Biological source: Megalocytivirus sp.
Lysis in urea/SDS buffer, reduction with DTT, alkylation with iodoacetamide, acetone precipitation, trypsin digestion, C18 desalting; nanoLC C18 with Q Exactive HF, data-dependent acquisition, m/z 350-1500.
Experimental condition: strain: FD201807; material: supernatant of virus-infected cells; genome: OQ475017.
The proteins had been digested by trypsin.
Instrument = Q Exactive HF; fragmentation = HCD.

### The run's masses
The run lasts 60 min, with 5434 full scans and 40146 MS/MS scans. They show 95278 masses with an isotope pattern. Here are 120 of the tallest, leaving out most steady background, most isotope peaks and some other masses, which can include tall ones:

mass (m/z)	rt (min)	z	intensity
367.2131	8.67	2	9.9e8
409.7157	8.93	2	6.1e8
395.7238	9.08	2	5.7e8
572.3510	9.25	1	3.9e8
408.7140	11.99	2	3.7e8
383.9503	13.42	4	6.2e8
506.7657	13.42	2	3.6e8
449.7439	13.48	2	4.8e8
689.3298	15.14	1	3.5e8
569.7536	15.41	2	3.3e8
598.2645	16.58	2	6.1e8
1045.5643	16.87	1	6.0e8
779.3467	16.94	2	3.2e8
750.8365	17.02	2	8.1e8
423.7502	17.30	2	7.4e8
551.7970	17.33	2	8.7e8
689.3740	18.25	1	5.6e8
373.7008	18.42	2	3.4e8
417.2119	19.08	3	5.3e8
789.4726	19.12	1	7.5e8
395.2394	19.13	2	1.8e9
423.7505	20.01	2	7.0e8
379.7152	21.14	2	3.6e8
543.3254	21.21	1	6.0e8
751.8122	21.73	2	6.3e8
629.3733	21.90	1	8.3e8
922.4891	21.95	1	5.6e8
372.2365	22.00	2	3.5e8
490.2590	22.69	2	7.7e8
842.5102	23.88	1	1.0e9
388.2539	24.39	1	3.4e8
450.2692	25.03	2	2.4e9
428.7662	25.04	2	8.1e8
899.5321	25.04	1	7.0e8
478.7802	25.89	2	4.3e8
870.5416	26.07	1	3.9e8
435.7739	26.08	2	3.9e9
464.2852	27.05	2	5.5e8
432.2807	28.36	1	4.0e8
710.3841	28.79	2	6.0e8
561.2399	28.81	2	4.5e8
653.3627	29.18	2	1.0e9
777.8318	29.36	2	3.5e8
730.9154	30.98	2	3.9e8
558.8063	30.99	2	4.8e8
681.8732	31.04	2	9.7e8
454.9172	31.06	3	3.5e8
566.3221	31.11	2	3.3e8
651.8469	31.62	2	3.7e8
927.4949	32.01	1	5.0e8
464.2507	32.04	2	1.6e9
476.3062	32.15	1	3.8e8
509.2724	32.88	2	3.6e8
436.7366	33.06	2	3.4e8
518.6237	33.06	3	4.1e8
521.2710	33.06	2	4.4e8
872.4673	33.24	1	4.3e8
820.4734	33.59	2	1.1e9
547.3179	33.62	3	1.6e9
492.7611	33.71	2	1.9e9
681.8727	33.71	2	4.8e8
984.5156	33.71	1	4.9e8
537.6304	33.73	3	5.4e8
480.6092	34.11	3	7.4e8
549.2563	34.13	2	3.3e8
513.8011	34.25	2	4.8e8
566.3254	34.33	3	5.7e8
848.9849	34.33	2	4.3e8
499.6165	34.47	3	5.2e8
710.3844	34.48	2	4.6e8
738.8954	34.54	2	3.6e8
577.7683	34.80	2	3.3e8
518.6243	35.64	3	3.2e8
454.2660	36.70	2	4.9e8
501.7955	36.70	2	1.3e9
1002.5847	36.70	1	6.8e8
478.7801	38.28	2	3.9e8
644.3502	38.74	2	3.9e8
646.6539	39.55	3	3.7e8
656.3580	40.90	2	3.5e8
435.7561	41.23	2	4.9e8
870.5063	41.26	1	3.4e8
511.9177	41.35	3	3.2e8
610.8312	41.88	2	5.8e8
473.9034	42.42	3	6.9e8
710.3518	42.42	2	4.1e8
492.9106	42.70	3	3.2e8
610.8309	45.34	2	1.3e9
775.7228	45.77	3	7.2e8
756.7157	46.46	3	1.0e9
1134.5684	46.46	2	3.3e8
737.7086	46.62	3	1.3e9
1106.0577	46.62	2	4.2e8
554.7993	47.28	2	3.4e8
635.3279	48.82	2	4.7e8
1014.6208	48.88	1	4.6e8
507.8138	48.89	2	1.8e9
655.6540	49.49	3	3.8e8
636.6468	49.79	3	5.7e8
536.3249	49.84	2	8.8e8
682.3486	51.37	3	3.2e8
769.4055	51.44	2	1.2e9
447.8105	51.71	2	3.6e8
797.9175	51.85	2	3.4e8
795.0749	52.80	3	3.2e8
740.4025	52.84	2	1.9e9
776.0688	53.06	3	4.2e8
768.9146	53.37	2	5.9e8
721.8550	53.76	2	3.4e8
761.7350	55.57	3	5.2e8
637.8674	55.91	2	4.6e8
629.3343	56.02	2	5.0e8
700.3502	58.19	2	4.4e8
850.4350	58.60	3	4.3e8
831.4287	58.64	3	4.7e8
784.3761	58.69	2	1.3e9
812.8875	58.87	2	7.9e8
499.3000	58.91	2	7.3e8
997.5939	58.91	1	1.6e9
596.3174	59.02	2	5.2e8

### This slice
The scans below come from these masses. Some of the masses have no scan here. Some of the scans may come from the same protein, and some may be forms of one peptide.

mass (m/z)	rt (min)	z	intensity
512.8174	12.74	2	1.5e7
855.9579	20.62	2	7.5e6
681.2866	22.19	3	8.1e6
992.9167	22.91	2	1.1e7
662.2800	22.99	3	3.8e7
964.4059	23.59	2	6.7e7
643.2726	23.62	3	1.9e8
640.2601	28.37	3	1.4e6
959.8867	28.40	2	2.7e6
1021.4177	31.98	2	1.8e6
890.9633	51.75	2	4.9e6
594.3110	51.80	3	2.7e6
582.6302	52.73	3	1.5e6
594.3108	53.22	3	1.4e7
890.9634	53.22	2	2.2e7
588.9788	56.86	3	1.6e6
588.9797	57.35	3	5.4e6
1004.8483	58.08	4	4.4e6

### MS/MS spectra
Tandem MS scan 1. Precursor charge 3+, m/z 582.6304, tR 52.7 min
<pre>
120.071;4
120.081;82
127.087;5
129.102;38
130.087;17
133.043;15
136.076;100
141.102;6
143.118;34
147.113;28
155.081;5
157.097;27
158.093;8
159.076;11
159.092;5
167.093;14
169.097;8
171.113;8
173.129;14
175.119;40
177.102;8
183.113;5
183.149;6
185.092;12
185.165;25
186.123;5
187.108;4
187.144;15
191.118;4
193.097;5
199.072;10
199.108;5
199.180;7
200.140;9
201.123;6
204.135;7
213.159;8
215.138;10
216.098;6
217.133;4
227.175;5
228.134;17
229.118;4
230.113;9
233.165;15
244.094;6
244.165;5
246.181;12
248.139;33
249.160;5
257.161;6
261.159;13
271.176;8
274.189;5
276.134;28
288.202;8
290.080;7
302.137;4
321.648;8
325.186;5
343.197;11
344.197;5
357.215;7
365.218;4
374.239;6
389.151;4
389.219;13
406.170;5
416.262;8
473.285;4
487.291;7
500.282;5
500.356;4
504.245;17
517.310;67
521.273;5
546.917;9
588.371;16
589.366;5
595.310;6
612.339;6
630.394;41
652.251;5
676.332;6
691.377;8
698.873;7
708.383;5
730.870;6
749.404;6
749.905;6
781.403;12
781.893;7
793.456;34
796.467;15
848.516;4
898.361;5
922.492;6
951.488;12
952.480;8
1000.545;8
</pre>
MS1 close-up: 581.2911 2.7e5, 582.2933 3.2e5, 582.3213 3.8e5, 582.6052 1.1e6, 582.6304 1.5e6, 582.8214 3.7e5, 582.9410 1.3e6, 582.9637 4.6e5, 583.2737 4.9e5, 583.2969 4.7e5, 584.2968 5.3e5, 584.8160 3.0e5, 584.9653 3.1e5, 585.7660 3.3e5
Fragment annotation: 147.113 -> y(1) +K, 246.181 -> y(2) +V, 374.239 -> y(3) +Q, 244.165 -> y(4)++ +I, 588.371 -> y(5) +T, 848.516 -> y(7) +FL, 730.870 -> y(12)++, 781.403 -> y(13)++ +T, 185.092 -> b(2) +SP, 652.251 -> b(6), 898.361 -> b(8) +VM[+15.9949], 129.102 -> y(1)-H2O, 130.087 -> y(1)-NH3, 357.215 -> y(3)-NH3, 698.873 -> y(12)-CH4SO++, 749.404 -> y(13)-CH4SO++, 157.097 -> a(2), 120.081 -> F immonium, 749.905 -> y(13)-CH4SO++ iso1
Proposed peptide: SPTSQEVM[+15.9949]FLTIQVK plus a sodium ion in place of a proton (+21.982 Da), site not determined
Estimated confidence: fair, 75%

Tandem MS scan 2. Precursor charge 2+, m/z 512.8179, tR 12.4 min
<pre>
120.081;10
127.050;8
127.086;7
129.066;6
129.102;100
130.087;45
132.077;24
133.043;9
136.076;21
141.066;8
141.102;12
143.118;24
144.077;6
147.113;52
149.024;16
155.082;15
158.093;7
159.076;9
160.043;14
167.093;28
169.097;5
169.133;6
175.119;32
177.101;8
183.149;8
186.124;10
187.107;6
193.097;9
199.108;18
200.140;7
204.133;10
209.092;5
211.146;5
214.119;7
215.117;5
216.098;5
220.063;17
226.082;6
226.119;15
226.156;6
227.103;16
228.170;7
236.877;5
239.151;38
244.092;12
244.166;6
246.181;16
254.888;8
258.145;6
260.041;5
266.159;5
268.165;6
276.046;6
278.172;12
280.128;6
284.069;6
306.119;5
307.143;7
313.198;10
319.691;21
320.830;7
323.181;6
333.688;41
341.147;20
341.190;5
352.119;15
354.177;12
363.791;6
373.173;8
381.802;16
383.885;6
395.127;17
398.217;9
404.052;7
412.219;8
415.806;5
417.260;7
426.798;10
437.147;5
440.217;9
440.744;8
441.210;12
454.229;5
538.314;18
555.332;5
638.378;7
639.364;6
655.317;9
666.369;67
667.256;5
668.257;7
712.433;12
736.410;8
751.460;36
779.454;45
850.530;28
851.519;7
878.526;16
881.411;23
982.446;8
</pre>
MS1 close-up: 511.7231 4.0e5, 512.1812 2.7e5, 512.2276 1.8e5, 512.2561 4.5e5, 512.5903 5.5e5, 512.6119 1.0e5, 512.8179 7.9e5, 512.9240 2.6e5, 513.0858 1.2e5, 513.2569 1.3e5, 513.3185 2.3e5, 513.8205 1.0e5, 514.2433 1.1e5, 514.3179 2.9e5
Fragment annotation: 147.113 -> y(1) +K, 246.181 -> y(2) +V, 244.166 -> y(4)++ +QL, 712.433 -> y(6) +PQ, 313.198 -> b(2) +[+57.0215]-VR, 538.314 -> b(4) +PQ, 666.369 -> b(5) +Q, 333.688 -> b(5)++, 779.454 -> b(6) +L, 878.526 -> b(7) +V, 130.087 -> y(1)-NH3, 228.170 -> y(2)-H2O, 851.519 -> y(7)-NH3, 129.102 -> a(1), 751.460 -> a(6), 850.530 -> a(7), 354.177 -> int. PQQ
Proposed peptide: [+57.0215]-VRPQQLVK
Estimated confidence: speculative, 30%

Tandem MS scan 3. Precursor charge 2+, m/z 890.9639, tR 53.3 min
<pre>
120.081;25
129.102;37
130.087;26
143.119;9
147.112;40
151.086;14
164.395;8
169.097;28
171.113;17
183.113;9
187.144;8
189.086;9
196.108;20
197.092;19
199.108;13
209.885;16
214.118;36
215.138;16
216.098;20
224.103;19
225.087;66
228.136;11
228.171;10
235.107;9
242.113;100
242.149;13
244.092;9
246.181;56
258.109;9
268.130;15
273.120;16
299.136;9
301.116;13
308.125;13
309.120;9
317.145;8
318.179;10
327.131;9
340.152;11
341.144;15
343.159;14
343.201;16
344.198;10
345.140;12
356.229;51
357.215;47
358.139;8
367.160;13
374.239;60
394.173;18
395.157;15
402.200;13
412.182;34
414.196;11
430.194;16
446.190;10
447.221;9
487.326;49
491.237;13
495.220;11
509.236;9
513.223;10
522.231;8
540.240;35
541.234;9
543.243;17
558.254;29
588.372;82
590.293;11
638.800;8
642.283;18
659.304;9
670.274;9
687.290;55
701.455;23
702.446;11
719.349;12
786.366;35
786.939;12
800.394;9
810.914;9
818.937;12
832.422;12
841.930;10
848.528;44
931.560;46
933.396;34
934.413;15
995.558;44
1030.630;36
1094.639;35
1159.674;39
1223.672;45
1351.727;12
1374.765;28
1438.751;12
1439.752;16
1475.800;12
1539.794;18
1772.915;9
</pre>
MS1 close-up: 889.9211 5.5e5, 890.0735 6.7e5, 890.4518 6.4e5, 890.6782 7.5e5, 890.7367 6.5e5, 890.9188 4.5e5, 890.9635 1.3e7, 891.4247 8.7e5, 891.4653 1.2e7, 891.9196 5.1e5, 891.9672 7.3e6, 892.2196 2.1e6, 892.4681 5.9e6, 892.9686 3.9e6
Fragment annotation: 147.112 -> y(1) +K, 246.181 -> y(2) +V, 374.239 -> y(3) +Q, 487.326 -> y(4) +I, 588.372 -> y(5) +T, 701.455 -> y(6) +L, 848.528 -> y(7) +F, 995.558 -> y(8) +M[+15.9949], 1094.639 -> y(9) +V, 1223.672 -> y(10) +E, 1351.727 -> y(11) +Q, 1438.751 -> y(12) +S, 1539.794 -> y(13) +T, 818.937 -> y(14)++ +P, 242.113 -> b(2) +[+57.0215]-SP, 343.159 -> b(3) +T, 430.194 -> b(4) +S, 558.254 -> b(5) +Q, 687.290 -> b(6) +E, 786.366 -> b(7) +V, 933.396 -> b(8) +M[+15.9949], 129.102 -> y(1)-H2O, 130.087 -> y(1)-NH3, 228.171 -> y(2)-H2O, 356.229 -> y(3)-H2O, 357.215 -> y(3)-NH3, 931.560 -> y(8)-CH4SO, 1030.630 -> y(9)-CH4SO, 1159.674 -> y(10)-CH4SO, 1374.765 -> y(12)-CH4SO, 1475.800 -> y(13)-CH4SO, 786.939 -> y(14)-CH4SO++, 224.103 -> b(2)-H2O, 412.182 -> b(4)-H2O, 540.240 -> b(5)-H2O, 541.234 -> b(5)-NH3, 670.274 -> b(6)-NH3, 214.118 -> a(2), 402.200 -> a(4), 659.304 -> a(6), 171.113 -> int. PT-CO, 187.144 -> int. LT-CO, 189.086 -> int. TS, 199.108 -> int. PT, 215.138 -> int. LT, 216.098 -> int. SQ, 228.136 -> int. QV, 242.149 -> int. IQ, 258.109 -> int. QE, 299.136 -> int. TSQ-H2O, 317.145 -> int. TSQ, 327.131 -> int. SQE-H2O, 345.140 -> int. SQE, 414.196 -> int. PTSQ, 446.190 -> int. TSQE, 543.243 -> int. PTSQE, 120.081 -> F immonium, 1439.752 -> y(12) iso1
Proposed peptide: [+57.0215]-SPTSQEVM[+15.9949]FLTIQVK
Estimated confidence: fair, 80%

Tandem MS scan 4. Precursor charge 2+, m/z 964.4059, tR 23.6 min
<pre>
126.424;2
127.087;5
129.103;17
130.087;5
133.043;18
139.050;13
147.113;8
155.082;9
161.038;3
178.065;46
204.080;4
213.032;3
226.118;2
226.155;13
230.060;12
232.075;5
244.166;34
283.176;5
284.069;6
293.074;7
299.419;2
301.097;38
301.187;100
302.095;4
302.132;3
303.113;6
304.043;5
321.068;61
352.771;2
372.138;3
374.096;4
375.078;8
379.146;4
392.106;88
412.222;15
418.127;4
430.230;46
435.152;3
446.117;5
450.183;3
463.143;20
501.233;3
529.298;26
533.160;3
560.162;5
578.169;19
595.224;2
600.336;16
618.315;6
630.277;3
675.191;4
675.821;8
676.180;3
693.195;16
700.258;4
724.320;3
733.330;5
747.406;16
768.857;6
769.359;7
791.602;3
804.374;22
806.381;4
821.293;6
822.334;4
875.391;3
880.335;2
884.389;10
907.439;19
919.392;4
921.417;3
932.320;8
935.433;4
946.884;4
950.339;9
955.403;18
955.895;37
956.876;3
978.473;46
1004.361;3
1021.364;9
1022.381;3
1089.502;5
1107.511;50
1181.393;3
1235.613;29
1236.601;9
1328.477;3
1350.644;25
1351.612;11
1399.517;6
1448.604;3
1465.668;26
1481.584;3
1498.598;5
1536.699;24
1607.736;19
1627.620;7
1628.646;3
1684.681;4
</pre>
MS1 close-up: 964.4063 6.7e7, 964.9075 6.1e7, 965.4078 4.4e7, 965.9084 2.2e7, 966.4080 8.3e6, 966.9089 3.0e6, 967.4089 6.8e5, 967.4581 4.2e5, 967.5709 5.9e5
Fragment annotation: 147.113 -> y(1) +K, 244.166 -> y(2) +P, 301.187 -> y(3) +G, 430.230 -> y(4) +E, 529.298 -> y(5) +V, 600.336 -> y(6) +A, 747.406 -> y(7) +F, 907.439 -> y(8) +C[+57.0215], 978.473 -> y(9) +A, 1107.511 -> y(10) +E, 1235.613 -> y(11) +K, 618.315 -> y(11)++, 1350.644 -> y(12) +D, 675.821 -> y(12)++, 1465.668 -> y(13) +D, 733.330 -> y(13)++, 1536.699 -> y(14) +A, 768.857 -> y(14)++, 1607.736 -> y(15) +A, 804.374 -> y(15)++, 884.389 -> y(16)++ +C[+57.0215], 321.068 -> b(2) +C[+57.0215]C[+57.0215], 392.106 -> b(3) +A, 463.143 -> b(4) +A, 578.169 -> b(5) +D, 693.195 -> b(6) +D, 821.293 -> b(7) +K, 950.339 -> b(8) +E, 1021.364 -> b(9) +A, 1181.393 -> b(10) +C[+57.0215], 1328.477 -> b(11) +F, 1399.517 -> b(12) +A, 700.258 -> b(12)++, 1627.620 -> b(14) +VE, 129.103 -> y(1)-H2O, 130.087 -> y(1)-NH3, 226.155 -> y(2)-H2O, 283.176 -> y(3)-H2O, 412.222 -> y(4)-H2O, 1089.502 -> y(10)-H2O, 875.391 -> y(16)-H2O++, 374.096 -> b(3)-H2O, 560.162 -> b(5)-H2O, 675.191 -> b(6)-H2O, 932.320 -> b(8)-H2O, 133.043 -> a(1), 293.074 -> a(2), 955.403 -> prec-H2O++, 955.895 -> prec-NH3++, 127.087 -> int. GP-CO, 155.082 -> int. GP, 204.080 -> int. C[+57.0215]A-CO, 232.075 -> int. C[+57.0215]A, 303.113 -> int. C[+57.0215]AA, 379.146 -> int. AC[+57.0215]F, 450.183 -> int. AC[+57.0215]FA, 769.359 -> y(14)++ iso1
Proposed peptide: C[+57.0215]C[+57.0215]AADDKEAC[+57.0215]FAVEGPK
Estimated confidence: firm, 99%

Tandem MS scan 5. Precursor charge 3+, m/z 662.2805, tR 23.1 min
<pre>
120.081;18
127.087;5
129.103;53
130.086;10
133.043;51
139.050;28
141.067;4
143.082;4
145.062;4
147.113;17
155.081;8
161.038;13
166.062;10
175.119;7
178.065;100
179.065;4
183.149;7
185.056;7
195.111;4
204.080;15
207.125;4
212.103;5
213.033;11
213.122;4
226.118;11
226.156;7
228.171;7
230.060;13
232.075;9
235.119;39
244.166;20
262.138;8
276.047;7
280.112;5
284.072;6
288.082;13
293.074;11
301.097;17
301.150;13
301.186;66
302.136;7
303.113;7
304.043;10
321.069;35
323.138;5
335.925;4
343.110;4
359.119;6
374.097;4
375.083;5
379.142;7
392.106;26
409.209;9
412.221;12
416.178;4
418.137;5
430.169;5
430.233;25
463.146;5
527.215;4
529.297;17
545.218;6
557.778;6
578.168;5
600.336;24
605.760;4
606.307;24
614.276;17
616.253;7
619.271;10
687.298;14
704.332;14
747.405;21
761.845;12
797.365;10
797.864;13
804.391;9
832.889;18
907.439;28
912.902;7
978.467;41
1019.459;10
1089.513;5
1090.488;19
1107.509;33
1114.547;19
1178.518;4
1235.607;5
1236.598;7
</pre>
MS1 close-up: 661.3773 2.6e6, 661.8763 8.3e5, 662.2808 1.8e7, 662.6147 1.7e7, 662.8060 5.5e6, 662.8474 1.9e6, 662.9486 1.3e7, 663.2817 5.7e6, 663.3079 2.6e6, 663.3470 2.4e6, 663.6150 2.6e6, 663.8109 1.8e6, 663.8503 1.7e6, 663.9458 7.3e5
Against scan 4, the neutral mass is about 57.02 Da heavier. Shared peaks include scan 4's y(4), y(5), y(6), y(7), y(8), y(9), y(10) and y(11). Shifted by that mass, divided by the ion's charge: that scan's y(12)++ to 704.332, y(13)++ to 761.845, y(14)++ to 797.365, y(15)++ to 832.889, y(16)++ to 912.902.
Fragment annotation: 147.113 -> y(1) +K, 244.166 -> y(2) +P, 301.186 -> y(3) +G, 430.233 -> y(4) +E, 529.297 -> y(5) +V, 600.336 -> y(6) +A, 747.405 -> y(7) +F, 907.439 -> y(8) +C[+57.0215], 978.467 -> y(9) +A, 1107.509 -> y(10) +E, 1235.607 -> y(11) +K, 704.332 -> y(12)++ +D[+57.0215], 761.845 -> y(13)++ +D, 797.365 -> y(14)++ +A, 832.889 -> y(15)++ +A, 912.902 -> y(16)++ +C[+57.0215], 321.069 -> b(2) +C[+57.0215]C[+57.0215], 392.106 -> b(3) +A, 463.146 -> b(4) +A, 578.168 -> b(5) +D, 129.103 -> y(1)-H2O, 130.086 -> y(1)-NH3, 226.156 -> y(2)-H2O, 412.221 -> y(4)-H2O, 1089.513 -> y(10)-H2O, 1090.488 -> y(10)-NH3, 374.097 -> b(3)-H2O, 133.043 -> a(1), 293.074 -> a(2), 127.087 -> int. GP-CO, 143.082 -> int. AA, 155.081 -> int. GP, 204.080 -> int. C[+57.0215]A-CO, 232.075 -> int. C[+57.0215]A, 288.082 -> int. DD[+57.0215], 301.150 -> int. D[+57.0215]K, 303.113 -> int. C[+57.0215]AA, 359.119 -> int. ADD[+57.0215], 379.142 -> int. AC[+57.0215]F, 416.178 -> int. DD[+57.0215]K, 418.137 -> int. C[+57.0215]AAD, 545.218 -> int. DD[+57.0215]KE, 120.081 -> F immonium, 797.864 -> y(14)++ iso1
Proposed peptide: C[+57.0215]C[+57.0215]AADD[+57.0215]KEAC[+57.0215]FAVEGPK
Estimated confidence: good, 85%

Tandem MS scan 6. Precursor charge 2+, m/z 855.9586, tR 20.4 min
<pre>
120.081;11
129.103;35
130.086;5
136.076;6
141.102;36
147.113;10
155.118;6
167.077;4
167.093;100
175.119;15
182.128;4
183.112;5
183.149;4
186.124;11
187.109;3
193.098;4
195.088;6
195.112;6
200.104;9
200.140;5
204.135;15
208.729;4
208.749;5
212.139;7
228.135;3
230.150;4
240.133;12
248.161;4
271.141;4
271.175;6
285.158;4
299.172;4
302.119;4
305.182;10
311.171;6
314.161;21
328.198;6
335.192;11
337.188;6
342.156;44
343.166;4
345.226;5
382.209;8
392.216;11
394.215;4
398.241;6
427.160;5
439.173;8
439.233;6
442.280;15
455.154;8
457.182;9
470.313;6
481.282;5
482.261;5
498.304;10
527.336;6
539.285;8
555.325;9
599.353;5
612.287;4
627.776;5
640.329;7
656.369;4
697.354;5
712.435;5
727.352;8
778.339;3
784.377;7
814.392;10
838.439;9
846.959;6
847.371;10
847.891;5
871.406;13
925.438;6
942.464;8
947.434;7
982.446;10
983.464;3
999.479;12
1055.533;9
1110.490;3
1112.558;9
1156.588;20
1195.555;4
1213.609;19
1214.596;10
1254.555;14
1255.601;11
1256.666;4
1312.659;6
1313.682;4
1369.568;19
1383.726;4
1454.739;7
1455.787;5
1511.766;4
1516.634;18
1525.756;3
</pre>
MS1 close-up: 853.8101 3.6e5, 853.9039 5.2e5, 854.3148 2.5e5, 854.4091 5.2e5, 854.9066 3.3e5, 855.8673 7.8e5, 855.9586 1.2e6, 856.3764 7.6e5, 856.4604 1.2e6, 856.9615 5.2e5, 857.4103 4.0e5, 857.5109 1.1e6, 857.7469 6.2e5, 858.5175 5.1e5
Fragment annotation: -
Proposed peptide: unknown

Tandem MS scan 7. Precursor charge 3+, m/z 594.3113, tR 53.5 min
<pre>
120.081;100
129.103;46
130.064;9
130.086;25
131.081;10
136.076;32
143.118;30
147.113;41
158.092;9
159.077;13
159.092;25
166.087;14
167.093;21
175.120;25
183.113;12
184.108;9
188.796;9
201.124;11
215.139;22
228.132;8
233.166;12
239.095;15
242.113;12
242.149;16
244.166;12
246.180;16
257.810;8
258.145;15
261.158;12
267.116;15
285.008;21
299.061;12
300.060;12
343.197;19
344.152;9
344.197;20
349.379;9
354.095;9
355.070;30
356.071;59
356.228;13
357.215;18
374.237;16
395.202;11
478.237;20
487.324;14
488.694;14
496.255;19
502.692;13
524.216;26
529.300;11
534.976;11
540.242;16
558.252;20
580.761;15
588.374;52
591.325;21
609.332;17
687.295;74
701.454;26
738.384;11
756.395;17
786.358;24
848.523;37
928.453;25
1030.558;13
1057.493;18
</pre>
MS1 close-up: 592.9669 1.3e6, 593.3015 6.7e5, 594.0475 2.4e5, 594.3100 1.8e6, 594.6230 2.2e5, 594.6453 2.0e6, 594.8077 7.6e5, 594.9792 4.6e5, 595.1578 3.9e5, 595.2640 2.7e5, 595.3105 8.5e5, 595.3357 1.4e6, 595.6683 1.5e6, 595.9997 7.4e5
Fragment annotation: 147.113 -> y(1) +K, 246.180 -> y(2) +V, 374.237 -> y(3) +Q, 487.324 -> y(4) +I, 244.166 -> y(4)++, 588.374 -> y(5) +T, 701.454 -> y(6) +L, 848.523 -> y(7) +F, 242.113 -> b(2) +[+57.0215]-SP, 558.252 -> b(5) +TSQ, 687.295 -> b(6) +E, 786.358 -> b(7) +V, 129.103 -> y(1)-H2O, 130.086 -> y(1)-NH3, 356.228 -> y(3)-H2O, 357.215 -> y(3)-NH3, 540.242 -> b(5)-H2O, 343.197 -> int. TIQ, 120.081 -> F immonium
Proposed peptide: [+57.0215]-SPTSQEVM[+15.9949]FLTIQVK
Estimated confidence: fair, 70%

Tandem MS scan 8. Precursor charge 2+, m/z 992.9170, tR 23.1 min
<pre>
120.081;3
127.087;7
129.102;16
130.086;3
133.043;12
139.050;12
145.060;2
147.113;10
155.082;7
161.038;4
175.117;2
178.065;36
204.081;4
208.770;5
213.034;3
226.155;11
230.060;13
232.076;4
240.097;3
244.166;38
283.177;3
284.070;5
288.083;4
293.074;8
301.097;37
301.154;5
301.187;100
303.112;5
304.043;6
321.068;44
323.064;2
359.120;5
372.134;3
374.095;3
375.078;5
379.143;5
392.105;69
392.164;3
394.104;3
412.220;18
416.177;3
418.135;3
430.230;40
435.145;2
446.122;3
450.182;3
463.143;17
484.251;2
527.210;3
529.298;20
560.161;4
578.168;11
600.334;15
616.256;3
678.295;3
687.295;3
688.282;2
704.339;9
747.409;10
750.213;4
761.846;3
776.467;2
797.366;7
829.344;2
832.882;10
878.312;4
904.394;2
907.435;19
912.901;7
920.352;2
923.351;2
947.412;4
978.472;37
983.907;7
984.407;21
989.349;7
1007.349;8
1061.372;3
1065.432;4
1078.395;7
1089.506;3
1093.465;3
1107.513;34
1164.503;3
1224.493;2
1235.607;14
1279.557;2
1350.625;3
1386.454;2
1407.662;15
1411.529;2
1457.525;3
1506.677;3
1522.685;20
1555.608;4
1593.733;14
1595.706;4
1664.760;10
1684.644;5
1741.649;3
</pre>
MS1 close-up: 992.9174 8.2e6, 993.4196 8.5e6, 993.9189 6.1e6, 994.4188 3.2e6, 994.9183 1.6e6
The same neutral mass as scan 5, at another charge and at about the same time. Recurring here: that scan's y(9), y(10), y(11), y(12)++, y(13)++, y(14)++, y(15)++ and y(16)++.
Fragment annotation: 147.113 -> y(1) +K, 244.166 -> y(2) +P, 301.187 -> y(3) +G, 430.230 -> y(4) +E, 529.298 -> y(5) +V, 600.334 -> y(6) +A, 747.409 -> y(7) +F, 907.435 -> y(8) +C[+57.0215], 978.472 -> y(9) +A, 1107.513 -> y(10) +E, 1235.607 -> y(11) +K, 1407.662 -> y(12) +D[+57.0215], 704.339 -> y(12)++, 1522.685 -> y(13) +D, 761.846 -> y(13)++, 1593.733 -> y(14) +A, 797.366 -> y(14)++, 1664.760 -> y(15) +A, 832.882 -> y(15)++, 912.901 -> y(16)++ +C[+57.0215], 321.068 -> b(2) +C[+57.0215]C[+57.0215], 392.105 -> b(3) +A, 463.143 -> b(4) +A, 578.168 -> b(5) +D, 750.213 -> b(6) +D[+57.0215], 878.312 -> b(7) +K, 1007.349 -> b(8) +E, 1078.395 -> b(9) +A, 1555.608 -> b(13), 1684.644 -> b(14) +E, 1741.649 -> b(15) +G, 129.102 -> y(1)-H2O, 130.086 -> y(1)-NH3, 226.155 -> y(2)-H2O, 283.177 -> y(3)-H2O, 412.220 -> y(4)-H2O, 1089.506 -> y(10)-H2O, 904.394 -> y(16)-NH3++, 374.095 -> b(3)-H2O, 560.161 -> b(5)-H2O, 989.349 -> b(8)-H2O, 1061.372 -> b(9)-NH3, 133.043 -> a(1), 293.074 -> a(2), 435.145 -> a(4), 983.907 -> prec-H2O++, 984.407 -> prec-NH3++, 127.087 -> int. GP-CO, 155.082 -> int. GP, 204.081 -> int. C[+57.0215]A-CO, 232.076 -> int. C[+57.0215]A, 288.083 -> int. DD[+57.0215], 303.112 -> int. C[+57.0215]AA, 359.120 -> int. ADD[+57.0215], 379.143 -> int. AC[+57.0215]F, 416.177 -> int. DD[+57.0215]K, 450.182 -> int. AC[+57.0215]FA, 120.081 -> F immonium
Proposed peptide: C[+57.0215]C[+57.0215]AADD[+57.0215]KEAC[+57.0215]FAVEGPK
Estimated confidence: good, 90%

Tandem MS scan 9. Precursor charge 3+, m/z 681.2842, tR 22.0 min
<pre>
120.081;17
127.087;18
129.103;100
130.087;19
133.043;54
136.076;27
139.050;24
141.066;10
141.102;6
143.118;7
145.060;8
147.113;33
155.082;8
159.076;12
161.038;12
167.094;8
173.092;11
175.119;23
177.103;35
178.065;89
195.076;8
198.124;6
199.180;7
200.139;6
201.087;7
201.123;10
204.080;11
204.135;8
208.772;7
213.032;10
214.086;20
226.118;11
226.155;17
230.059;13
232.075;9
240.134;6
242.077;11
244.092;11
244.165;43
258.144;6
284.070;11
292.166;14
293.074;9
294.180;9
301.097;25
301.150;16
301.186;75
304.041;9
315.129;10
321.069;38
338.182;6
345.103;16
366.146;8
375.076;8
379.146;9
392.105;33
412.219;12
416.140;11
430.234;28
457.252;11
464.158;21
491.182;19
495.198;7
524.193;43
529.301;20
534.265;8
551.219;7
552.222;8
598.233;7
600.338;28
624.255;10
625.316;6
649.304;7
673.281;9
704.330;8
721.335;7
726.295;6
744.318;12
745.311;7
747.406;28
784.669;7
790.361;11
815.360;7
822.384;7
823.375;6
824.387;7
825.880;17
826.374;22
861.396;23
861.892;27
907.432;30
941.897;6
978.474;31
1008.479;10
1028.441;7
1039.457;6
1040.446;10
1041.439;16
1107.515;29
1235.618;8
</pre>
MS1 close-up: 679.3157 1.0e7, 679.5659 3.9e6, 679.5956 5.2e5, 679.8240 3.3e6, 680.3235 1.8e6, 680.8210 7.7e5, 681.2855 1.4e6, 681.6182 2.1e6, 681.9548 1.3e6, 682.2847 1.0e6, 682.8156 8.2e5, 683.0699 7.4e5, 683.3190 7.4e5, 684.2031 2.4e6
Fragment annotation: 147.113 -> y(1) +K, 244.165 -> y(2) +P, 301.186 -> y(3) +G, 430.234 -> y(4) +E, 529.301 -> y(5) +V, 600.338 -> y(6) +A, 747.406 -> y(7) +F, 907.432 -> y(8) +C[+57.0215], 978.474 -> y(9) +A, 1107.515 -> y(10) +E, 790.361 -> y(13)++ +DDK[+114.0317], 825.880 -> y(14)++ +A, 861.396 -> y(15)++ +A, 321.069 -> b(2) +C[+57.0215]C[+57.0215], 392.105 -> b(3) +A, 129.103 -> y(1)-H2O, 130.087 -> y(1)-NH3, 226.155 -> y(2)-H2O, 412.219 -> y(4)-H2O, 133.043 -> a(1), 293.074 -> a(2), 379.146 -> int. AC[+57.0215]F, 120.081 -> F immonium, 826.374 -> y(14)++ iso1, 861.892 -> y(15)++ iso1
Proposed peptide: C[+57.0215]C[+57.0215]AADDK[+114.0317]EAC[+57.0215]FAVEGPK
Estimated confidence: speculative, 30%

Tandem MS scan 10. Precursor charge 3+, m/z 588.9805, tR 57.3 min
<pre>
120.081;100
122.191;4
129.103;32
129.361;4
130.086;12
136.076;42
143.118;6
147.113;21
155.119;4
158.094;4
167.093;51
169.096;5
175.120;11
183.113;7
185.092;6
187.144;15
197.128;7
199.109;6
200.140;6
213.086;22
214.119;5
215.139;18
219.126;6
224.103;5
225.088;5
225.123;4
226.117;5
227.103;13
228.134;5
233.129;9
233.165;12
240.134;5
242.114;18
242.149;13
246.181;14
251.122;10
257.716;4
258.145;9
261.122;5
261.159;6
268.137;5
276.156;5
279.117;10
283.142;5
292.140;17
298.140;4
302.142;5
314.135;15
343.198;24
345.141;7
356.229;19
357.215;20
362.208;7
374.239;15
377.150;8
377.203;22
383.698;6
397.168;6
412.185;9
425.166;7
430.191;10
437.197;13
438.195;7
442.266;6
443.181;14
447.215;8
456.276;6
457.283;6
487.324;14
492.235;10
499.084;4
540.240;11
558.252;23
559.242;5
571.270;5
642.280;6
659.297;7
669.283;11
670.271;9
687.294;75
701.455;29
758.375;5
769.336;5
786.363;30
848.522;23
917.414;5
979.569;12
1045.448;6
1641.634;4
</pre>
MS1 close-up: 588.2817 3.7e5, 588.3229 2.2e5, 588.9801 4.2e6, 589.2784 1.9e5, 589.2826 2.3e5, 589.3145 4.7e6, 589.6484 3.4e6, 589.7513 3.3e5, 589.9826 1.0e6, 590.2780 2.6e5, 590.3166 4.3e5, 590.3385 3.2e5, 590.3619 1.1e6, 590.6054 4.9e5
Fragment annotation: 147.113 -> y(1) +K, 246.181 -> y(2) +V, 374.239 -> y(3) +Q, 487.324 -> y(4) +I, 701.455 -> y(6) +LT, 848.522 -> y(7) +F, 979.569 -> y(8) +M, 242.114 -> b(2) +[+57.0215]-SP, 430.191 -> b(4) +TS, 558.252 -> b(5) +Q, 687.294 -> b(6) +E, 786.363 -> b(7) +V, 917.414 -> b(8) +M, 129.103 -> y(1)-H2O, 130.086 -> y(1)-NH3, 356.229 -> y(3)-H2O, 357.215 -> y(3)-NH3, 224.103 -> b(2)-H2O, 412.185 -> b(4)-H2O, 540.240 -> b(5)-H2O, 669.283 -> b(6)-H2O, 670.271 -> b(6)-NH3, 769.336 -> b(7)-NH3, 214.119 -> a(2), 659.297 -> a(6), 187.144 -> int. LT-CO, 197.128 -> int. LT-H2O, 199.109 -> int. PT, 200.140 -> int. QV-CO, 215.139 -> int. LT, 228.134 -> int. QV, 233.165 -> int. FL-CO, 242.149 -> int. IQ, 251.122 -> int. MF-CO, 261.159 -> int. FL, 279.117 -> int. MF, 343.198 -> int. TIQ, 345.141 -> int. SQE, 362.208 -> int. FLT, 442.266 -> int. TIQV, 120.081 -> F immonium
Proposed peptide: [+57.0215]-SPTSQEVMFLTIQVK
Estimated confidence: fair, 70%

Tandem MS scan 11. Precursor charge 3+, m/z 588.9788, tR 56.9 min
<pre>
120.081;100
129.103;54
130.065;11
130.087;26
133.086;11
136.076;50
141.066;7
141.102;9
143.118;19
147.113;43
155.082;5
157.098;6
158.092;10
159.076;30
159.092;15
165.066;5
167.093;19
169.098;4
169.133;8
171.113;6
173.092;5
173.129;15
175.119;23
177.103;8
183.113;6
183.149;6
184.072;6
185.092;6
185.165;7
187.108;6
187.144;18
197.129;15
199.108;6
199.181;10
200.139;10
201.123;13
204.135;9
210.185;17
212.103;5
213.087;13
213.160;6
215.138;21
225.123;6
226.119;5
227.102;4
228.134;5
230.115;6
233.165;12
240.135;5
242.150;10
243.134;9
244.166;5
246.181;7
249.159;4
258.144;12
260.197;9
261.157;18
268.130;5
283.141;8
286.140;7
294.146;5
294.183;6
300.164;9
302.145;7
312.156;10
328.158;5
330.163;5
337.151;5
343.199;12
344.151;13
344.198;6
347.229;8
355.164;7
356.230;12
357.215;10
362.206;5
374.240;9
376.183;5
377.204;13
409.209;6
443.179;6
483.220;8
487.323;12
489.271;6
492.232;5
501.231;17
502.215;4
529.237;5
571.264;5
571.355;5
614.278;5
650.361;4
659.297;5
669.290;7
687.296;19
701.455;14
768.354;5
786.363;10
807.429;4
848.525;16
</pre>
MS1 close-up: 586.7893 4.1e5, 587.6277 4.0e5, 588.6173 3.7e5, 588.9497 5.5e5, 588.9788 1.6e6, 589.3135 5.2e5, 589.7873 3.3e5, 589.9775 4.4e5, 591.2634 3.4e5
Fragment annotation: 147.113 -> y(1) +K, 246.181 -> y(2) +V, 374.240 -> y(3) +Q, 487.323 -> y(4) +I, 244.166 -> y(4)++, 701.455 -> y(6) +LT, 848.525 -> y(7) +F, 185.092 -> b(2) +SP, 286.140 -> b(3) +T, 501.231 -> b(5) +SQ, 687.296 -> b(6) +E[+57.0215], 786.363 -> b(7) +V, 129.103 -> y(1)-H2O, 130.087 -> y(1)-NH3, 356.230 -> y(3)-H2O, 357.215 -> y(3)-NH3, 268.130 -> b(3)-H2O, 355.164 -> b(4)-H2O, 483.220 -> b(5)-H2O, 669.290 -> b(6)-H2O, 768.354 -> b(7)-H2O, 157.098 -> a(2), 258.144 -> a(3), 659.297 -> a(6), 343.199 -> int. TIQ, 344.198 -> int. FLT-H2O, 362.206 -> int. FLT, 120.081 -> F immonium
Proposed peptide: SPTSQE[+57.0215]VMFLTIQVK
Estimated confidence: good, 90%

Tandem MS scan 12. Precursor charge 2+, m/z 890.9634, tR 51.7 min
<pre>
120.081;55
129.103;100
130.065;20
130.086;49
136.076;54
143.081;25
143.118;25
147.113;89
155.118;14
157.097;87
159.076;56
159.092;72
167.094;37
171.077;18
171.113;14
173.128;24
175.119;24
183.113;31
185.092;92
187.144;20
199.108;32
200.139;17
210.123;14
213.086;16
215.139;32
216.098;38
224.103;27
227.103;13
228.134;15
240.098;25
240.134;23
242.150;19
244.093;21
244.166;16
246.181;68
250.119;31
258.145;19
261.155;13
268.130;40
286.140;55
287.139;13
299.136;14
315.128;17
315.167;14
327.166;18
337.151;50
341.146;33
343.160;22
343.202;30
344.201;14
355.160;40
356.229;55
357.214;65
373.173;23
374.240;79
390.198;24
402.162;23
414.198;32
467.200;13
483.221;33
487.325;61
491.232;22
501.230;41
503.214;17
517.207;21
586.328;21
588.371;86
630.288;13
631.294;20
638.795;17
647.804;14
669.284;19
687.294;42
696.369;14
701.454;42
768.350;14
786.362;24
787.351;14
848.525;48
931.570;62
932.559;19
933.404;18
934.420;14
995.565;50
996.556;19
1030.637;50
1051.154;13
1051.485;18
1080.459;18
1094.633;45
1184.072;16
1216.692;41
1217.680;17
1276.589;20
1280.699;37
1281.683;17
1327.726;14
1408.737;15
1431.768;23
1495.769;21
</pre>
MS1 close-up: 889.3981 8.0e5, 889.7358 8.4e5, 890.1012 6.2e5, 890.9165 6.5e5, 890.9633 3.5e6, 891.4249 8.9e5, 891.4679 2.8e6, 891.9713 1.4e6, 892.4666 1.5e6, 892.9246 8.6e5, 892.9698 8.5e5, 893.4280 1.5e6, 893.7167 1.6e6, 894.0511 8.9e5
Compared with scan 11, this peptide measures about 16.00 Da heavier. Recurring here: that scan's b(6), b(7), y(1), y(2), y(3), y(4), y(6) and y(7).
Fragment annotation: 147.113 -> y(1) +K, 246.181 -> y(2) +V, 374.240 -> y(3) +Q, 487.325 -> y(4) +I, 588.371 -> y(5) +T, 701.454 -> y(6) +L, 848.525 -> y(7) +F, 995.565 -> y(8) +M[+15.9949], 1094.633 -> y(9) +V, 1280.699 -> y(10) +E[+57.0215], 1408.737 -> y(11) +Q, 1495.769 -> y(12) +S, 185.092 -> b(2) +SP, 286.140 -> b(3) +T, 373.173 -> b(4) +S, 501.230 -> b(5) +Q, 687.294 -> b(6) +E[+57.0215], 786.362 -> b(7) +V, 933.404 -> b(8) +M[+15.9949], 1080.459 -> b(9) +F, 129.103 -> y(1)-H2O, 130.086 -> y(1)-NH3, 356.229 -> y(3)-H2O, 357.214 -> y(3)-NH3, 1216.692 -> y(10)-CH4SO, 696.369 -> y(11)-NH3++, 268.130 -> b(3)-H2O, 355.160 -> b(4)-H2O, 483.221 -> b(5)-H2O, 669.284 -> b(6)-H2O, 768.350 -> b(7)-H2O, 1276.589 -> b(11)-H2O, 157.097 -> a(2), 258.145 -> a(3), 171.113 -> int. PT-CO, 187.144 -> int. LT-CO, 199.108 -> int. PT, 200.139 -> int. QV-CO, 215.139 -> int. LT, 216.098 -> int. SQ, 228.134 -> int. QV, 242.150 -> int. IQ, 315.128 -> int. QE[+57.0215], 402.162 -> int. SQE[+57.0215], 414.198 -> int. QE[+57.0215]V, 120.081 -> F immonium
Proposed peptide: SPTSQE[+57.0215]VM[+15.9949]FLTIQVK
Estimated confidence: good, 90%

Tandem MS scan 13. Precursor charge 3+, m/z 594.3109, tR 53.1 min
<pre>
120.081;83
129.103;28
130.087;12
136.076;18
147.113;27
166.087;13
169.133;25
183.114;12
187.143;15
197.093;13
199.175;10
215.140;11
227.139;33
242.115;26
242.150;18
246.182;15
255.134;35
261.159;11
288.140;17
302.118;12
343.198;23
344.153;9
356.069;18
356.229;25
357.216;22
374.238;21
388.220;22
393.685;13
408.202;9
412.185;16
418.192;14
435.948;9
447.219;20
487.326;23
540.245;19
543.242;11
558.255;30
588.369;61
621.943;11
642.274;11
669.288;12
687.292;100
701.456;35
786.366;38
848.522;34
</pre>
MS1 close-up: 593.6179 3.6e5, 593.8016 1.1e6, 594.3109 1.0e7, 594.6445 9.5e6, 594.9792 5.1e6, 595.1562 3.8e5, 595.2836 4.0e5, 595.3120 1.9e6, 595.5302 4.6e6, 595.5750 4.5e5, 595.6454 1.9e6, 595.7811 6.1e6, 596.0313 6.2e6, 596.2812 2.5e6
The same neutral mass as scan 12, in a different charge state. A modification may sit on another residue here, which would move the fragments between the two sites. Shared peaks include scan 12's b(7), y(1), y(2), y(3), y(4), y(5), y(6) and y(7).
Fragment annotation: 147.113 -> y(1) +K, 246.182 -> y(2) +V, 374.238 -> y(3) +Q, 487.326 -> y(4) +I, 588.369 -> y(5) +T, 701.456 -> y(6) +L, 848.522 -> y(7) +F, 242.115 -> b(2) +[+57.0215]-SP, 558.255 -> b(5) +TSQ, 687.292 -> b(6) +E, 786.366 -> b(7) +V, 129.103 -> y(1)-H2O, 130.087 -> y(1)-NH3, 356.229 -> y(3)-H2O, 357.216 -> y(3)-NH3, 412.185 -> b(4)-H2O, 540.245 -> b(5)-H2O, 669.288 -> b(6)-H2O, 187.143 -> int. LT-CO, 215.140 -> int. LT, 242.150 -> int. IQ, 261.159 -> int. FL, 343.198 -> int. TIQ, 543.242 -> int. PTSQE, 120.081 -> F immonium
Proposed peptide: [+57.0215]-SPTSQEVM[+15.9949]FLTIQVK
Estimated confidence: fair, 70%

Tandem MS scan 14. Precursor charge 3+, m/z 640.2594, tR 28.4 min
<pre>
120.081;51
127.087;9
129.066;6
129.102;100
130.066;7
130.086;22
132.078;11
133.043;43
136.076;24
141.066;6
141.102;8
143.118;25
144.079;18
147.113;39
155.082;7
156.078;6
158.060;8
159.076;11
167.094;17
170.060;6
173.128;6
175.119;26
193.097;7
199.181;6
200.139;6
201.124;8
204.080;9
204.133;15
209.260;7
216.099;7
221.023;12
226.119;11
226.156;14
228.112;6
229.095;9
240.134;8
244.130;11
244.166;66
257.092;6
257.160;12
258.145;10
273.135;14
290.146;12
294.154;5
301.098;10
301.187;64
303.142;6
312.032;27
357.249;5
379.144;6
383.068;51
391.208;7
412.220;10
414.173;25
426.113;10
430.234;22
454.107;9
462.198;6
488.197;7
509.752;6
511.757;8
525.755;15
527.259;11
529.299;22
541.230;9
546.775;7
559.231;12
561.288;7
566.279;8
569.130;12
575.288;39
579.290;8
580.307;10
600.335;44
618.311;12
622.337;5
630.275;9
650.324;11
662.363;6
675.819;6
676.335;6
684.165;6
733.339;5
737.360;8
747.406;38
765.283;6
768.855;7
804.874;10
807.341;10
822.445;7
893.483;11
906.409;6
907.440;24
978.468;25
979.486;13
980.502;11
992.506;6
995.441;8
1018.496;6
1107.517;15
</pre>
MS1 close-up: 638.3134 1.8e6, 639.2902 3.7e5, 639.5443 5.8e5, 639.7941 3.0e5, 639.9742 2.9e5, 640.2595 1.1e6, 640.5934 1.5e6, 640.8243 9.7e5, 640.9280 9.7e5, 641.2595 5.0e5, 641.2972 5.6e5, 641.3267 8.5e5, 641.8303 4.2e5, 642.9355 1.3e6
Relative to scan 4, the neutral mass is about 9.04 Da lighter. Recurring here: scan 4's y(7), y(8), y(9), y(10), y(11)++, y(12)++, y(13)++ and y(14)++. Moved by the same mass: that scan's b(2) to 312.032, b(3) to 383.068, b(4) to 454.107, b(5) to 569.130, b(6) to 684.165.
Fragment annotation: 147.113 -> y(1) +K, 244.166 -> y(2) +P, 301.187 -> y(3) +G, 430.234 -> y(4) +E, 529.299 -> y(5) +V, 600.335 -> y(6) +A, 747.406 -> y(7) +F, 907.440 -> y(8) +C[+57.0215], 978.468 -> y(9) +A, 1107.517 -> y(10) +E, 618.311 -> y(11)++ +K, 675.819 -> y(12)++ +D, 733.339 -> y(13)++ +D, 768.855 -> y(14)++ +A, 312.032 -> b(2) +C[+47.9847]C[+57.0215], 383.068 -> b(3) +A, 454.107 -> b(4) +A, 569.130 -> b(5) +D, 684.165 -> b(6) +D, 129.102 -> y(1)-H2O, 130.086 -> y(1)-NH3, 226.156 -> y(2)-H2O, 412.220 -> y(4)-H2O, 426.113 -> a(4), 379.144 -> int. AC[+57.0215]F, 488.197 -> int. DDKE, 120.081 -> F immonium, 133.043 -> C(cam) immonium
Proposed peptide: C[+47.9847]C[+57.0215]AADDKEAC[+57.0215]FAVEGPK
Estimated confidence: good, 90%

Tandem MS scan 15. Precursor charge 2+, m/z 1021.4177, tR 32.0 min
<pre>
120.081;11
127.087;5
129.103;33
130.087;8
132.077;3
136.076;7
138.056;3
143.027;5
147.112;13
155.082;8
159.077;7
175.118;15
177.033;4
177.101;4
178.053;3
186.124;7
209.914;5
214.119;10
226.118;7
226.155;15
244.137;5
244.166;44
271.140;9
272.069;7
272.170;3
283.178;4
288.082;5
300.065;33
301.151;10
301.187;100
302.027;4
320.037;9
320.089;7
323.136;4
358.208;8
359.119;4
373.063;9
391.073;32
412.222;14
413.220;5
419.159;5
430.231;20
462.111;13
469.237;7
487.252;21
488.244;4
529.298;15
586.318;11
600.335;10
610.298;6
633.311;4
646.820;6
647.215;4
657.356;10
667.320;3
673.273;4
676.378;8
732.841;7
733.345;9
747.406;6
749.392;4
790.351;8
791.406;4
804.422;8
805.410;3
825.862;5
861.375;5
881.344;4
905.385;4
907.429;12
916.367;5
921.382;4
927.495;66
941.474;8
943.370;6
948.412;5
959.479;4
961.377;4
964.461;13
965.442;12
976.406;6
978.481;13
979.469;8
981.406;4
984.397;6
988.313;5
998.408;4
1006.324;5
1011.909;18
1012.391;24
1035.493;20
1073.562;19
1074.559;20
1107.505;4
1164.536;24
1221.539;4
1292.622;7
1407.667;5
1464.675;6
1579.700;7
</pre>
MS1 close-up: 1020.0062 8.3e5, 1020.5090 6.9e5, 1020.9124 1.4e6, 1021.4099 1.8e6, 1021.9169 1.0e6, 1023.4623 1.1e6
Relative to scan 5, the neutral mass is about 57.00 Da heavier. The peaks in common include scan 5's y(3), y(4), y(5), y(6), y(7), y(8), y(9) and y(10). Moved by the same mass, divided by the ion's charge: scan 5's y(12)++ to 732.841, y(13)++ to 790.351, y(14)++ to 825.862, y(15)++ to 861.375.
Fragment annotation: 147.112 -> y(1) +K, 244.166 -> y(2) +P, 301.187 -> y(3) +G, 430.231 -> y(4) +E, 529.298 -> y(5) +V, 600.335 -> y(6) +A, 747.406 -> y(7) +F, 907.429 -> y(8) +C[+57.0215], 978.481 -> y(9) +A, 1107.505 -> y(10) +E, 1464.675 -> y(12) +DK[+114.0317], 732.841 -> y(12)++, 1579.700 -> y(13) +D, 790.351 -> y(13)++, 825.862 -> y(14)++ +A, 861.375 -> y(15)++ +A, 129.103 -> y(1)-H2O, 130.087 -> y(1)-NH3, 226.155 -> y(2)-H2O, 283.178 -> y(3)-H2O, 412.222 -> y(4)-H2O, 120.081 -> F immonium, 733.345 -> y(12)++ iso1
Proposed peptide: C[+57.0215]C[+57.0215]AADDK[+114.0317]EAC[+57.0215]FAVEGPK
Estimated confidence: good, 85%

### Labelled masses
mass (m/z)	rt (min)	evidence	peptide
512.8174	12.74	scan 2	[+57.0215]-VRPQQLVK (only a guess)
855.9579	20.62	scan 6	not assigned
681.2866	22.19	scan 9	C[+57.0215]C[+57.0215]AADDK[+114.0317]EAC[+57.0215]FAVEGPK (only a guess)
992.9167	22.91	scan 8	C[+57.0215]C[+57.0215]AADD[+57.0215]KEAC[+57.0215]FAVEGPK
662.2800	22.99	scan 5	C[+57.0215]C[+57.0215]AADD[+57.0215]KEAC[+57.0215]FAVEGPK
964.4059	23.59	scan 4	C[+57.0215]C[+57.0215]AADDKEAC[+57.0215]FAVEGPK
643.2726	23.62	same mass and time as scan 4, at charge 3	C[+57.0215]C[+57.0215]AADDKEAC[+57.0215]FAVEGPK
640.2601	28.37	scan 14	C[+47.9847]C[+57.0215]AADDKEAC[+57.0215]FAVEGPK
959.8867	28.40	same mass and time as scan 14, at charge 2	C[+47.9847]C[+57.0215]AADDKEAC[+57.0215]FAVEGPK
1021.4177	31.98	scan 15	C[+57.0215]C[+57.0215]AADDK[+114.0317]EAC[+57.0215]FAVEGPK
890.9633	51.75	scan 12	SPTSQE[+57.0215]VM[+15.9949]FLTIQVK
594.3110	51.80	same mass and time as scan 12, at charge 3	SPTSQE[+57.0215]VM[+15.9949]FLTIQVK
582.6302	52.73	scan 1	SPTSQEVM[+15.9949]FLTIQVK, carrying a sodium ion in place of a proton (+21.982 Da) at an undetermined site (uncertain)
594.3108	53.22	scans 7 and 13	[+57.0215]-SPTSQEVM[+15.9949]FLTIQVK (uncertain)
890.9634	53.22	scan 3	[+57.0215]-SPTSQEVM[+15.9949]FLTIQVK (uncertain)
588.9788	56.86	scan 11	SPTSQE[+57.0215]VMFLTIQVK
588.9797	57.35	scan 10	[+57.0215]-SPTSQEVMFLTIQVK (uncertain)
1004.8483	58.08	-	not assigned